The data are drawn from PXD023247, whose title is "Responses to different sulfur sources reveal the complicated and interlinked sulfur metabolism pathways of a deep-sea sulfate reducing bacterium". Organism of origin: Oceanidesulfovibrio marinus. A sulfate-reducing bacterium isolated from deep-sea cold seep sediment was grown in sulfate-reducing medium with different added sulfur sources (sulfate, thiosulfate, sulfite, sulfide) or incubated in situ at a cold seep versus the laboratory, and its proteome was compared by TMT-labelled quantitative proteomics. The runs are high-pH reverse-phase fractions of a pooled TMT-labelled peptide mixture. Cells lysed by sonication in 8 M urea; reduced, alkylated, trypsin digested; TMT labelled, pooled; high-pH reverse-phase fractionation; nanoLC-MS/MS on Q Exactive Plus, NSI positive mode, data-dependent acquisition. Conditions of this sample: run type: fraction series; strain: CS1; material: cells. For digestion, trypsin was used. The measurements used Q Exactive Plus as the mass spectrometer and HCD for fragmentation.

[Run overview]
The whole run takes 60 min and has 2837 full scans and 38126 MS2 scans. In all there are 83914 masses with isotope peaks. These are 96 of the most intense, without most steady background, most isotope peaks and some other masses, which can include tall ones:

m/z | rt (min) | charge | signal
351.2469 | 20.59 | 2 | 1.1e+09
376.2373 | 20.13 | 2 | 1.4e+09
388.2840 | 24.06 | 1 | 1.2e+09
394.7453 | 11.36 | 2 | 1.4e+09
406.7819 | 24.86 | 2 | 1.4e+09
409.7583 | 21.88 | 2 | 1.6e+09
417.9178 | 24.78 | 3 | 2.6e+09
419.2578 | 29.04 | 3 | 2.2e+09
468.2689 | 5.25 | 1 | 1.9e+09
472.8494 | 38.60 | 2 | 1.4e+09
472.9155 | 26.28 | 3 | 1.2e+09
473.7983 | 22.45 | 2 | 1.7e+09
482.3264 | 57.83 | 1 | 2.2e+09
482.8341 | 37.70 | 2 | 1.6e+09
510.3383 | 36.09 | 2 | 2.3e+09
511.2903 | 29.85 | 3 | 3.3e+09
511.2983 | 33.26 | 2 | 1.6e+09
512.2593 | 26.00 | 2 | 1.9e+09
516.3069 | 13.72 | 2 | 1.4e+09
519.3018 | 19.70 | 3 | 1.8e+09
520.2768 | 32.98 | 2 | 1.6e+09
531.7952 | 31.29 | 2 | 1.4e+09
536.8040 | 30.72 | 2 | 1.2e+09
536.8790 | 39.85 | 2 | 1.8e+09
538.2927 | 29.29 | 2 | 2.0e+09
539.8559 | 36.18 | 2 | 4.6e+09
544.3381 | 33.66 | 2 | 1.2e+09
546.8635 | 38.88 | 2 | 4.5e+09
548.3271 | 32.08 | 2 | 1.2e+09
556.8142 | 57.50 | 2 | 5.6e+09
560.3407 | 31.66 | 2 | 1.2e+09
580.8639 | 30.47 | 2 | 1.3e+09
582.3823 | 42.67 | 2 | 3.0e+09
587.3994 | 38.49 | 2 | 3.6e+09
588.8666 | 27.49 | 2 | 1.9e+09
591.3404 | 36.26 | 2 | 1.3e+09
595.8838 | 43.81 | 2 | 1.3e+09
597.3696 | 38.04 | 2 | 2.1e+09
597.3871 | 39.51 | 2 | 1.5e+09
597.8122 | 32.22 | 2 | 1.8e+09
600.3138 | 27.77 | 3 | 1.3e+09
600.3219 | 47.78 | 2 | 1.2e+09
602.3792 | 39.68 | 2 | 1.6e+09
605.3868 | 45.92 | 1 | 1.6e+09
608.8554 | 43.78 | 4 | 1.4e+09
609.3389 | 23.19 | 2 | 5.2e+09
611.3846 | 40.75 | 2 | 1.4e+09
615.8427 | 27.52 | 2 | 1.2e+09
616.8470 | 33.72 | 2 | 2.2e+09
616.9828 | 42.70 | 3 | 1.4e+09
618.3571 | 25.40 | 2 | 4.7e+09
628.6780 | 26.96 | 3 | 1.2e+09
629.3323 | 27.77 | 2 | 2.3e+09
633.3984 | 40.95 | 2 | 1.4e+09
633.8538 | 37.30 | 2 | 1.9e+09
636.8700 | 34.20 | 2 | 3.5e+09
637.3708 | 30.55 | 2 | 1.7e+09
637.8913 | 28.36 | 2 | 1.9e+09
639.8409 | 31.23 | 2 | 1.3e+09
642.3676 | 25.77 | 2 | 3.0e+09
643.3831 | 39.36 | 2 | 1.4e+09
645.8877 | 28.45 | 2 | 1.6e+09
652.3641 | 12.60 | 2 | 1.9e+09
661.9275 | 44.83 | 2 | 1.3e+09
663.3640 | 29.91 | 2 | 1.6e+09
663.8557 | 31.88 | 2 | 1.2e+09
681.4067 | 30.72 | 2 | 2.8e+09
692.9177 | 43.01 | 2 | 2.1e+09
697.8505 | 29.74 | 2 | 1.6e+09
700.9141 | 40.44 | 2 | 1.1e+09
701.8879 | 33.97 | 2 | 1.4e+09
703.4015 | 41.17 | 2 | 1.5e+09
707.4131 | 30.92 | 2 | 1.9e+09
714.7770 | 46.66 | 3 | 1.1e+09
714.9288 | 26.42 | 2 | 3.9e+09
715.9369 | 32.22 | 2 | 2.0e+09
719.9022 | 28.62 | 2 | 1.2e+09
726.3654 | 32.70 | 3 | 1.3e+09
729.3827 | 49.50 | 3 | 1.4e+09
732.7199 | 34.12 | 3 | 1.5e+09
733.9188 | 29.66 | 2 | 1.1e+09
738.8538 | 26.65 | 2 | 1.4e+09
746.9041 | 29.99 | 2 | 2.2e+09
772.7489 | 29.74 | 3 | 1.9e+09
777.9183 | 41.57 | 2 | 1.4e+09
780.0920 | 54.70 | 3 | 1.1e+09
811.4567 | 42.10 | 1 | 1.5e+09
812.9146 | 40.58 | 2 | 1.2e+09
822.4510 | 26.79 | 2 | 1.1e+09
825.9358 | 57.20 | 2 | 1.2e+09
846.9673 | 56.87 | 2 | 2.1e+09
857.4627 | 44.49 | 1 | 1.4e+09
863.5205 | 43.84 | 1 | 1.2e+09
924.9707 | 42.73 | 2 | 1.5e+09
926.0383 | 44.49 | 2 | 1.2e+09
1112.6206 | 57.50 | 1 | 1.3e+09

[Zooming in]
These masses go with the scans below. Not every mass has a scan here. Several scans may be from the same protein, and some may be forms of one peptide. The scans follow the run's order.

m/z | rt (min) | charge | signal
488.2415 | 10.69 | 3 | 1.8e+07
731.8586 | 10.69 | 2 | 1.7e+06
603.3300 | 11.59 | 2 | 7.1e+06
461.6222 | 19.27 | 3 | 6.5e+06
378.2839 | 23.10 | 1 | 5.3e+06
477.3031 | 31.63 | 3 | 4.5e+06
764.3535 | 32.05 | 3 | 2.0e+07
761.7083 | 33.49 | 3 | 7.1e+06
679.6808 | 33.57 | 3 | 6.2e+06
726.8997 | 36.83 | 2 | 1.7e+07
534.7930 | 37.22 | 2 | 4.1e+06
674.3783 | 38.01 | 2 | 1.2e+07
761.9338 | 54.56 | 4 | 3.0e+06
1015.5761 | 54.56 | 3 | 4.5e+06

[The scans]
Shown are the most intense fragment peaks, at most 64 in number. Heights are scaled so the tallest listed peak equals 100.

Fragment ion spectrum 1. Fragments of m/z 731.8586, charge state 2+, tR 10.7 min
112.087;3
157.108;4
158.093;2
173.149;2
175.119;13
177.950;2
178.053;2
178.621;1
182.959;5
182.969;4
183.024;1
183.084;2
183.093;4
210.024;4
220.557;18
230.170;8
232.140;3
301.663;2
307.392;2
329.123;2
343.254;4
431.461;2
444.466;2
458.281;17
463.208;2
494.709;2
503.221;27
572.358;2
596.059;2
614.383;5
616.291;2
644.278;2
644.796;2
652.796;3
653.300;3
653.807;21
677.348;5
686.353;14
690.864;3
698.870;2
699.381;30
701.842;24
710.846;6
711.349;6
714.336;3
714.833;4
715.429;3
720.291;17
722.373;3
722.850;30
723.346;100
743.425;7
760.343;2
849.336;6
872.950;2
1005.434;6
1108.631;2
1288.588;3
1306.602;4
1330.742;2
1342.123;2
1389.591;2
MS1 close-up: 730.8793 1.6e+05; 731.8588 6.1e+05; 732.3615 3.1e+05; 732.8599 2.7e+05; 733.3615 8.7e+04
Candidate: (+229.16)-IDREPC(+57.02)AC(+57.02)GR
Conf.: 99%
Alternatives: none
Explained peaks: 112.087 imm. R-NH3 | 157.108 y1-H2O | 158.093 y1-NH3 | 175.119 y1 | 230.170 whole tag | 232.140 y2 | 343.254 b1 | 458.281 b2 | 463.208 y4 | 494.709 y8-NH3++ | 503.221 y8++ | 614.383 b3 | 616.291 b8++ | 644.796 b9++ | 715.429 a4 | 720.291 y6 | 722.850 prec-H2O++ | 723.346 prec-NH3++ | 743.425 b4 | 849.336 y7 | 1005.434 y8 | 1288.588 b9

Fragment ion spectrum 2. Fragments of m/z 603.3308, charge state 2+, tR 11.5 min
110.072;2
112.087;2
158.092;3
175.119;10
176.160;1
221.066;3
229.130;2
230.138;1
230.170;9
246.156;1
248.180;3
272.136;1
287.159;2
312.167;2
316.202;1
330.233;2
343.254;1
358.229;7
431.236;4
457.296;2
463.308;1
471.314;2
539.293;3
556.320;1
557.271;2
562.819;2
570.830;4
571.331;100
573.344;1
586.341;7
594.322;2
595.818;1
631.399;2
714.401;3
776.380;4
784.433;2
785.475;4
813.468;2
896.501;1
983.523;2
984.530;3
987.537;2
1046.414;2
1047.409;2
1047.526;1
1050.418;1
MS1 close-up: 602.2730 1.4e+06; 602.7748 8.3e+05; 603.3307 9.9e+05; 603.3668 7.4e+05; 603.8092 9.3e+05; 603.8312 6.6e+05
Candidate: (+229.16)-QVEQVM(+15.99)AR
Conf.: 99%
Alternatives: none
Explained peaks: 112.087 imm. R-NH3 | 158.092 y1-NH3 | 175.119 y1 | 229.130 y2-NH3 | 230.170 whole tag | 246.156 y2 | 330.233 a1 | 358.229 b1 | 457.296 b2 | 556.320 y5-CH4SO | 571.331 prec-CH4SO++ | 586.341 b3 | 594.322 prec-H2O++ | 714.401 b4 | 784.433 y7-CH4SO | 785.475 a5 | 813.468 b5 | 896.501 b6-CH4SO

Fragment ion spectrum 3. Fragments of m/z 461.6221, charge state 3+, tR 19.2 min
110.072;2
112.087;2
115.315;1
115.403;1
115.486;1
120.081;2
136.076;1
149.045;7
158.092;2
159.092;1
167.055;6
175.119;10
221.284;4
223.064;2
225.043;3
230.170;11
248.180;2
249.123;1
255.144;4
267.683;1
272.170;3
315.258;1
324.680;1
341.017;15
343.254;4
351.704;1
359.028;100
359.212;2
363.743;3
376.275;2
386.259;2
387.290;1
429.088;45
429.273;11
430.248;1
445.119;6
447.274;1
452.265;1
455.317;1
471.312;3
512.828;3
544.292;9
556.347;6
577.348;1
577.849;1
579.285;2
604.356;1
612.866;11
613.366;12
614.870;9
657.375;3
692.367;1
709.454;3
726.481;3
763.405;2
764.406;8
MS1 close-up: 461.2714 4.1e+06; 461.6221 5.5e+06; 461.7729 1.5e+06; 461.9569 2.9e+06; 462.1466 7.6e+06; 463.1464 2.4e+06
Candidate: (+229.16)-EANIPK(+229.16)PR
Conf.: 90%
Alternatives: none
Explained peaks: 112.087 imm. R-NH3 | 158.092 y1-NH3 | 175.119 y1 | 230.170 whole tag | 255.144 y2-NH3 | 272.170 y2 | 359.212 b1 | 363.743 y4++ | 430.248 b2 | 512.828 y7++ | 544.292 b3 | 556.347 b6++ | 657.375 b4 | 709.454 y4-NH3 | 726.481 y4

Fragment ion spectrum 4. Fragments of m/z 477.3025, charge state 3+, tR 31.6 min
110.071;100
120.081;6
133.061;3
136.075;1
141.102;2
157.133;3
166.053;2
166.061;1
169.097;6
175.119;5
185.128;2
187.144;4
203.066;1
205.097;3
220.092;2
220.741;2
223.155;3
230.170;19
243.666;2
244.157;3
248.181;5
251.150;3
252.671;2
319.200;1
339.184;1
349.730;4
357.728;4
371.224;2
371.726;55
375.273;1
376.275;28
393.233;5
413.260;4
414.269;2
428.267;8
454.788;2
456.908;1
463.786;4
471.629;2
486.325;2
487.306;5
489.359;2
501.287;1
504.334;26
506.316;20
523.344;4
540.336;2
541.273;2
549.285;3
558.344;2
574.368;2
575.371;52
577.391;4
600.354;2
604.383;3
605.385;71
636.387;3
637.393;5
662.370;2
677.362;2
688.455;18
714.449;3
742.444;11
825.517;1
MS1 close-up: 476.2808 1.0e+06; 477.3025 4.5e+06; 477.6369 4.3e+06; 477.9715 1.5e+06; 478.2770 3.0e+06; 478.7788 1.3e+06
Candidate: (+229.16)-YLVHLAQK(+229.16)
Conf.: 99%
Alternatives: none
Explained peaks: 110.071 imm. H | 136.075 imm. Y | 157.133 internal LA-CO | 185.128 internal LA | 223.155 internal HL-CO | 230.170 whole tag | 244.157 y2-NH3++ | 251.150 internal HL | 252.671 y2++ | 371.726 b4++ | 376.275 y1 | 393.233 b1 | 413.260 y5++ | 428.267 b5++ | 463.786 b6++ | 471.629 prec-NH3+++ | 486.325 y2-H2O | 487.306 y2-NH3 | 504.334 y2 | 506.316 b2 | 558.344 y3-NH3 | 575.371 y3 | 577.391 a3 | 605.385 b3 | 688.455 y4 | 714.449 a4 | 742.444 b4 | 825.517 y5

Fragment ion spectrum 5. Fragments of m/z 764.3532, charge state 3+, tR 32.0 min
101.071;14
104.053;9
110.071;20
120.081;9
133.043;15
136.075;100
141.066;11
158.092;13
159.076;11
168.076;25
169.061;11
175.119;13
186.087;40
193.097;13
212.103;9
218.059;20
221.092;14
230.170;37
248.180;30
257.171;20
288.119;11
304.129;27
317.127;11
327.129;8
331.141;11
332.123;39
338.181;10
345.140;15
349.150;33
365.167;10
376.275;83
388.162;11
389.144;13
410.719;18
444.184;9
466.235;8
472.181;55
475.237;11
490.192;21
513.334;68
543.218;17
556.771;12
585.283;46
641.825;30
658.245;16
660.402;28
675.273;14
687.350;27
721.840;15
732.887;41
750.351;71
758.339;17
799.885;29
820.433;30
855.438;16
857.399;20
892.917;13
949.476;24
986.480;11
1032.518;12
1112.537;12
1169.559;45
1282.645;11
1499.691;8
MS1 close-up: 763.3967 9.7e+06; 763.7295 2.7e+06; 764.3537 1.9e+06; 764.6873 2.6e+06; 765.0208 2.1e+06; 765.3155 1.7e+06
Candidate: QGYGTADVGC(+57.02)IGYEC(+57.02)FHK(+229.16)
Conf.: 99%
Alternatives: none
Explained peaks: 101.071 a1 | 110.071 imm. H | 120.081 imm. F | 133.043 imm. C(cam) | 136.075 imm. Y | 141.066 internal GT-H2O | 158.092 a2 | 159.076 internal GT | 168.076 b2-H2O | 169.061 b2-NH3 | 186.087 b2 | 193.097 internal GY-CO | 218.059 internal GC(+57.02) | 221.092 internal GY | 230.170 whole tag | 257.171 y2++ | 288.119 internal TAD | 317.127 internal VGC(+57.02) | 331.141 b3-H2O | 332.123 b3-NH3 | 345.140 internal GTAD | 349.150 b3 | 376.275 y1 | 388.162 b4-H2O | 389.144 b4-NH3 | 410.719 y4++ | 466.235 y5-H2O++ | 475.237 y5++ | 490.192 b5-NH3 | 513.334 y2 | 556.771 y6++ | 585.283 y7++ | 641.825 y8++ | 660.402 y3 | 675.273 b7-H2O | 721.840 y9++ | 750.351 y10++ | 799.885 y11++ | 820.433 y4 | 857.399 y12++ | 892.917 y13++ | 949.476 y5 | 1112.537 y6 | 1169.559 y7 | 1282.645 y8 | 1499.691 y10

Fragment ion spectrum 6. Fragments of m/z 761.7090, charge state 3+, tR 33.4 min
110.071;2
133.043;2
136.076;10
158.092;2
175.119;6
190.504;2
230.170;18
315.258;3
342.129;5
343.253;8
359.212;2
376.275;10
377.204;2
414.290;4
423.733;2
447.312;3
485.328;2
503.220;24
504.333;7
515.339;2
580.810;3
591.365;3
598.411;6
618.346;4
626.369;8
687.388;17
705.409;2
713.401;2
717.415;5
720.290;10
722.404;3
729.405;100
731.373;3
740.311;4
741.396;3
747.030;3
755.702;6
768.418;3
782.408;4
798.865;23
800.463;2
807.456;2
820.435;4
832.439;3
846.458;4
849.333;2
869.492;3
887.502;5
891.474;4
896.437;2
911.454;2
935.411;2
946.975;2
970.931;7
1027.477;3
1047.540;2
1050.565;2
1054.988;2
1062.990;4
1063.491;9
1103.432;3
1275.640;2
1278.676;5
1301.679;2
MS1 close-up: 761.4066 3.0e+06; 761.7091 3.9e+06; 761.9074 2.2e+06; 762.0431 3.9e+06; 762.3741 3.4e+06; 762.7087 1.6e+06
Against scan 1, the neutral mass is about 820.40 Da heavier. Recurring here: scan 1's b1, y1, y6, y7 and y8++. Moved by the same mass: scan 1's b2 to 1278.676 (b10 here).
Candidate: (+229.16)-LATGDLSYIDREPC(+57.02)AC(+57.02)GR
Conf.: 99%
Alternatives: none
Explained peaks: 133.043 imm. C(cam) | 136.076 imm. Y | 158.092 y1-NH3 | 175.119 y1 | 230.170 whole tag | 315.258 a1 | 343.253 b1 | 414.290 b2 | 503.220 y8++ | 515.339 b3 | 687.388 b5 | 720.290 y6 | 755.702 prec-H2O+++ | 782.408 b12++ | 798.865 y13++ | 800.463 b6 | 849.333 y7 | 869.492 b7-H2O | 887.502 b7 | 935.411 y16++ | 970.931 y17++ | 1050.565 b8 | 1103.432 y9-NH3 | 1278.676 b10

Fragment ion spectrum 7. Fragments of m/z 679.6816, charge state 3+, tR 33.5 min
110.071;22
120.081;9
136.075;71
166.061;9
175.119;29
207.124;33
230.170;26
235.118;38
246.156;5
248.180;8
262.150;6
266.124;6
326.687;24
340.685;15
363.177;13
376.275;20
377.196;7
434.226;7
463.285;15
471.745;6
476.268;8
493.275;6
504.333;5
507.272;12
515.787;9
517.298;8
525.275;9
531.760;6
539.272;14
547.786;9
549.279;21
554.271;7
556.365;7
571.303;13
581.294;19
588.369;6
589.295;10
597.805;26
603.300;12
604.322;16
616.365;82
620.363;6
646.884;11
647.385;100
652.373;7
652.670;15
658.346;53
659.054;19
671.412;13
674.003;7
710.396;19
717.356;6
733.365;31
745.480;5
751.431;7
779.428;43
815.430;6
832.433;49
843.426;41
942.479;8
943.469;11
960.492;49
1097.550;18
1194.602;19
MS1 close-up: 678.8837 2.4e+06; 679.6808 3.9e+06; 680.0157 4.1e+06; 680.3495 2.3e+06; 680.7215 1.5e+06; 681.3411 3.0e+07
Candidate: (+229.16)-GM(+15.99)FVYPHQVEQVMAR
Conf.: 99%
Alternatives: none
Explained peaks: 110.071 imm. H | 120.081 imm. F | 136.075 imm. Y | 175.119 y1 | 207.124 internal PH-CO | 230.170 whole tag | 235.118 internal PH | 246.156 y2 | 266.124 internal HQ | 363.177 internal PHQ | 377.196 y3 | 434.226 b2 | 471.745 y8-H2O++ | 476.268 y4 | 517.298 b3-CH4SO | 539.272 b7++ | 549.279 y9++ | 581.294 b3 | 589.295 y10-NH3++ | 597.805 y10++ | 603.300 b8++ | 604.322 y5 | 616.365 b4-CH4SO | 658.346 prec-CH4SO+++ | 674.003 prec-NH3+++ | 717.356 b10++ | 733.365 y6 | 779.428 b5-CH4SO | 815.430 a5 | 832.433 y7 | 843.426 b5 | 942.479 y8-H2O | 943.469 y8-NH3 | 960.492 y8 | 1097.550 y9 | 1194.602 y10

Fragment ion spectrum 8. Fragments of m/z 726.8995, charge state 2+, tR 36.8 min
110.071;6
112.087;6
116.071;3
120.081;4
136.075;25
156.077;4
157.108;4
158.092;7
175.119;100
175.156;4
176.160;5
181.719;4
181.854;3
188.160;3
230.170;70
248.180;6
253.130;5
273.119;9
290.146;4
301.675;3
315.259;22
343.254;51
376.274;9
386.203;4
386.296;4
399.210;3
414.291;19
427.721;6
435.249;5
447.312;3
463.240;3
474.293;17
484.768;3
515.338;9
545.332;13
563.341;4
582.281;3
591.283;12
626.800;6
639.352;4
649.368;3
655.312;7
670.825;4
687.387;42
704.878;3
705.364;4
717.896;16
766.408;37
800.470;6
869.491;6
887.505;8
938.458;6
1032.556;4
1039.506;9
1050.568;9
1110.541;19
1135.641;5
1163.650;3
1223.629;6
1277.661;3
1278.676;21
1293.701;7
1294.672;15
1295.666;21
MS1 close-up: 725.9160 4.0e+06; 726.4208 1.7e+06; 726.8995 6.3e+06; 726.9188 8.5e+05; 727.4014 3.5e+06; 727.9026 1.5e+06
Against scan 6, this peptide measures about 830.32 Da lighter. Shared peaks include scan 6's b2, b3, b5, b6, b7, b8, b10 and y1.
Candidate: (+229.16)-LATGDLSYIDR
Conf.: 99%
Alternatives: none
Explained peaks: 112.087 imm. R-NH3 | 136.075 imm. Y | 157.108 y1-H2O | 158.092 y1-NH3 | 175.119 y1 | 230.170 whole tag | 273.119 y2-NH3 | 290.146 y2 | 315.259 a1 | 343.254 b1 | 386.203 y3-NH3 | 386.296 a2 | 414.291 b2 | 515.338 b3 | 687.387 b5 | 717.896 prec-H2O++ | 766.408 y6 | 800.470 b6 | 869.491 b7-H2O | 887.505 b7 | 938.458 y8 | 1032.556 b8-H2O | 1039.506 y9 | 1050.568 b8 | 1110.541 y10 | 1163.650 b9 | 1278.676 b10

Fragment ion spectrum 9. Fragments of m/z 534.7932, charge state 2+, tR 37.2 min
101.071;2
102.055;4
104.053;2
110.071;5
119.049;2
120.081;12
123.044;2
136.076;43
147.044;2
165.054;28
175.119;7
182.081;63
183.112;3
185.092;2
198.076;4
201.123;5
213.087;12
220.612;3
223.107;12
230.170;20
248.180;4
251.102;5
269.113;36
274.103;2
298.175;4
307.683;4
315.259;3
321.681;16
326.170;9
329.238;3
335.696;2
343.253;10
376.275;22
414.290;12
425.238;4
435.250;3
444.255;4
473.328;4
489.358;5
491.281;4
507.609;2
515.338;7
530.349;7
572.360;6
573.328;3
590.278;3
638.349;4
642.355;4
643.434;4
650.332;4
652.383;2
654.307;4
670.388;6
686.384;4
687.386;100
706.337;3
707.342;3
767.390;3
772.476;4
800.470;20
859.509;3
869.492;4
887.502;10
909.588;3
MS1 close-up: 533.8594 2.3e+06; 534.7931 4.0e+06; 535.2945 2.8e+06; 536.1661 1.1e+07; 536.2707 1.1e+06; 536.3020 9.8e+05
Compared with scan 8, the neutral mass is about 384.21 Da lighter. The peaks in common include that scan's b1, b2, b3, b5, b6 and b7.
Candidate: (+229.16)-LATGDLSY
Conf.: 99%
Alternatives: none
Explained peaks: 136.076 imm. Y | 182.081 y1 | 183.112 internal LS-H2O | 201.123 internal LS | 230.170 whole tag | 251.102 y2-H2O | 269.113 y2 | 274.103 internal TGD | 315.259 a1 | 343.253 b1 | 414.290 b2 | 515.338 b3 | 572.360 b4 | 687.386 b5 | 772.476 a6 | 800.470 b6 | 859.509 a7 | 869.492 b7-H2O | 887.502 b7

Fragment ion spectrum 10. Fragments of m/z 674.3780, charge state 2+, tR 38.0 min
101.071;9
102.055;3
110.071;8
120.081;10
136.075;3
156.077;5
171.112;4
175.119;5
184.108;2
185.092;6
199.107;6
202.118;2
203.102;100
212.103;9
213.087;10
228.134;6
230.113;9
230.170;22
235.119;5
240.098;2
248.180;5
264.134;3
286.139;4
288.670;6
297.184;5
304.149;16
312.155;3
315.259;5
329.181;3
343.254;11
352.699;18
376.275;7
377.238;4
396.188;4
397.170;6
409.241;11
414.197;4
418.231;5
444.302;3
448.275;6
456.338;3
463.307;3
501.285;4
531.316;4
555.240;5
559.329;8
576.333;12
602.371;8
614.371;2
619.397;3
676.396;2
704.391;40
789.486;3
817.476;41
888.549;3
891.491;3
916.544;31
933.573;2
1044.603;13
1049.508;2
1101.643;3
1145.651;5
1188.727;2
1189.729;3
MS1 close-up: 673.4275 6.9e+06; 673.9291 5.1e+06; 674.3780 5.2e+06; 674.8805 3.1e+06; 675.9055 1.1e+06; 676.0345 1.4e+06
Candidate: (+229.16)-FAQQLVQTPS
Conf.: 99%
Alternatives: none
Explained peaks: 101.071 imm. Q | 120.081 imm. F | 171.112 internal TP-CO | 185.092 y2-H2O | 199.107 internal TP | 202.118 internal QT-CO | 203.102 y2 | 212.103 internal QT-H2O | 228.134 internal VQ | 230.113 internal QT | 230.170 whole tag | 286.139 y3-H2O | 304.149 y3 | 329.181 internal VQT | 377.238 b1 | 414.197 y4-H2O | 448.275 b2 | 576.333 b3 | 676.396 a4 | 704.391 b4 | 789.486 a5 | 817.476 b5 | 888.549 a6 | 916.544 b6 | 1044.603 b7 | 1145.651 b8

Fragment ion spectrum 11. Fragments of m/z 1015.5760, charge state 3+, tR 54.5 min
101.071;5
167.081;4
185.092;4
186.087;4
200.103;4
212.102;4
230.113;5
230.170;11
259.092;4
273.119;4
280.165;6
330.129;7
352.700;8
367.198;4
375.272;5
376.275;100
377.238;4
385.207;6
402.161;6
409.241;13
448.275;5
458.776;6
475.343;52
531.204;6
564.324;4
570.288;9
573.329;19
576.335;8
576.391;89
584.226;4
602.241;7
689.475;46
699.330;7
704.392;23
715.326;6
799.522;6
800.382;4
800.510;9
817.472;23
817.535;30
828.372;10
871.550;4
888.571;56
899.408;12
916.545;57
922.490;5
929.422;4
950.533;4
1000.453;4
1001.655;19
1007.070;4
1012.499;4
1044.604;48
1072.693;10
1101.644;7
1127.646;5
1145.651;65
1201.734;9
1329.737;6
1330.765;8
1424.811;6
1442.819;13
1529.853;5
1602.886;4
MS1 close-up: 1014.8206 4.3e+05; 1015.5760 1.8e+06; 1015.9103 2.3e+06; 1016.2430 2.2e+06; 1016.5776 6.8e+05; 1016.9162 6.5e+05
Compared with scan 10, the neutral mass is about 1696.96 Da heavier. Shared peaks include that scan's b1, b2, b3, b4, b5, b6, b7 and b8.
Candidate: (+229.16)-FAQQLVQTPSISGQEEALAQLTVK(+229.16)
Conf.: 99%
Alternatives: none
Explained peaks: 101.071 imm. Q | 167.081 internal PS-H2O | 185.092 internal PS | 186.087 internal GQ | 200.103 internal AQ | 212.102 internal QT-H2O | 230.113 internal QT | 230.170 whole tag | 259.092 internal EE | 273.119 internal SGQ | 330.129 internal EEA | 376.275 y1 | 377.238 b1 | 385.207 internal PSIS | 402.161 internal SGQE | 448.275 b2 | 475.343 y2 | 570.288 internal PSISGQ | 576.335 b3 | 576.391 y3 | 689.475 y4 | 704.392 b4 | 799.522 y5-H2O | 800.510 y5-NH3 | 817.472 b5 | 817.535 y5 | 871.550 y6-NH3 | 888.571 y6 | 916.545 b6 | 950.533 y16++ | 1001.655 y7 | 1044.604 b7 | 1072.693 y8 | 1127.646 b8-H2O | 1145.651 b8 | 1201.734 y9 | 1329.737 b10 | 1424.811 b11-H2O | 1442.819 b11 | 1529.853 b12 | 1602.886 y13

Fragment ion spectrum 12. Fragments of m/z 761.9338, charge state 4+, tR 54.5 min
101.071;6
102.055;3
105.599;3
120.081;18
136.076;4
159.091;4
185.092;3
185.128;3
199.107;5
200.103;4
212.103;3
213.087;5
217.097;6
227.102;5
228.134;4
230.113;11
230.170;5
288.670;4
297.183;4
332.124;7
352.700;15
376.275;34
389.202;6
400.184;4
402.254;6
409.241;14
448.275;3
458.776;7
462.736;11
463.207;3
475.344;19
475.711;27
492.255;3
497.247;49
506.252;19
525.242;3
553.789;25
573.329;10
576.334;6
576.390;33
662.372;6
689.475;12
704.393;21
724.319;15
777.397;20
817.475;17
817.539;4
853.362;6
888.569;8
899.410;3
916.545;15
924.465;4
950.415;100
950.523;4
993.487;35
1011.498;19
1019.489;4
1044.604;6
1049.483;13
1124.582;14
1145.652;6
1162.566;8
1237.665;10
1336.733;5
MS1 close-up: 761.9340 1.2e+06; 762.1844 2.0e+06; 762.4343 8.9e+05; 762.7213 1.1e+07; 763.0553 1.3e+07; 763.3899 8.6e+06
The same neutral mass as scan 11, in a different charge state and at about the same time. Recurring here: that scan's b8, y1, y2, y3, y4, y5, y6 and y16++.
Candidate: (+229.16)-FAQQLVQTPSISGQEEALAQLTVK(+229.16)
Conf.: 99%
Alternatives: none
Explained peaks: 101.071 imm. Q | 102.055 imm. E | 120.081 imm. F | 230.170 whole tag | 376.275 y1 | 448.275 b2 | 475.344 y2 | 576.334 b3 | 576.390 y3 | 689.475 y4 | 704.393 b4 | 817.475 b5 | 817.539 y5 | 888.569 y6 | 916.545 b6 | 950.523 y16++ | 1044.604 b7 | 1145.652 b8
Apparently also in the isolation window: (+229.16)-TAPYDFSILVPEGGFGAC(+57.02)R/3 at m/z 762.72, with 402.254 b2 | 463.207 y4 | 662.372 b4 | 724.319 y7 | 777.397 b5 | 853.362 y8 | 924.465 b6 | 950.415 y9 | 1011.498 b7 | 1049.483 y10 | 1124.582 b8 | 1162.566 y11 | 1237.665 b9 | 1336.733 b10

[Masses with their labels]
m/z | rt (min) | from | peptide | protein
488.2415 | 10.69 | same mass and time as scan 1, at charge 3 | (+229.16)-IDREPC(+57.02)AC(+57.02)GR | Phenylacetate--CoA ligase (A0A6P1ZHX6)
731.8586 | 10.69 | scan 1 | (+229.16)-IDREPC(+57.02)AC(+57.02)GR | Phenylacetate--CoA ligase (A0A6P1ZHX6)
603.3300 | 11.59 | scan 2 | (+229.16)-QVEQVM(+15.99)AR | Phenylacetate--CoA ligase (A0A6P1ZHX6)
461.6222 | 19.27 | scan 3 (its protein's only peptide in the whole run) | (+229.16)-EANIPK(+229.16)PR | htpX (rests on one peptide)
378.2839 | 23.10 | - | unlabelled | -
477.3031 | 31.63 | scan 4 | (+229.16)-YLVHLAQK(+229.16) | Phenylacetate--CoA ligase (A0A6P1ZHX6)
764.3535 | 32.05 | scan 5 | QGYGTADVGC(+57.02)IGYEC(+57.02)FHK(+229.16) | Phenylacetate--CoA ligase (A0A6P1ZHX6)
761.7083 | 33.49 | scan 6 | (+229.16)-LATGDLSYIDREPC(+57.02)AC(+57.02)GR | Phenylacetate--CoA ligase (A0A6P1ZHX6)
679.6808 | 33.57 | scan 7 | (+229.16)-GM(+15.99)FVYPHQVEQVMAR | Phenylacetate--CoA ligase (A0A6P1ZHX6)
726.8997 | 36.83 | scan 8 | (+229.16)-LATGDLSYIDR | Phenylacetate--CoA ligase (A0A6P1ZHX6)
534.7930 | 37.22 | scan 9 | (+229.16)-LATGDLSY | Phenylacetate--CoA ligase (A0A6P1ZHX6)
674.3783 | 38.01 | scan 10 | (+229.16)-FAQQLVQTPS | YgeY family selenium metabolism-linked hydrolase (A0ABX6NE59)
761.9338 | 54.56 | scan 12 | (+229.16)-FAQQLVQTPSISGQEEALAQLTVK(+229.16) | YgeY family selenium metabolism-linked hydrolase (A0ABX6NE59)
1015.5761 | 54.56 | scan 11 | (+229.16)-FAQQLVQTPSISGQEEALAQLTVK(+229.16) | YgeY family selenium metabolism-linked hydrolase (A0ABX6NE59)

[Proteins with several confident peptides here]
- Scans 1, 2, 4, 5, 6, 7, 8 and 9: 8 peptides of Phenylacetate--CoA ligase (DQK91_10110, A0A6P1ZHX6). These scans cover residues 189-196, 238-255, 299-316 and 336-350 of its 421 residues.
- Scans 10, 11 and 12: 2 peptides of YgeY family selenium metabolism-linked hydrolase (E8L03_05120, A0ABX6NE59). These scans cover residues 19-42 of its 406 residues.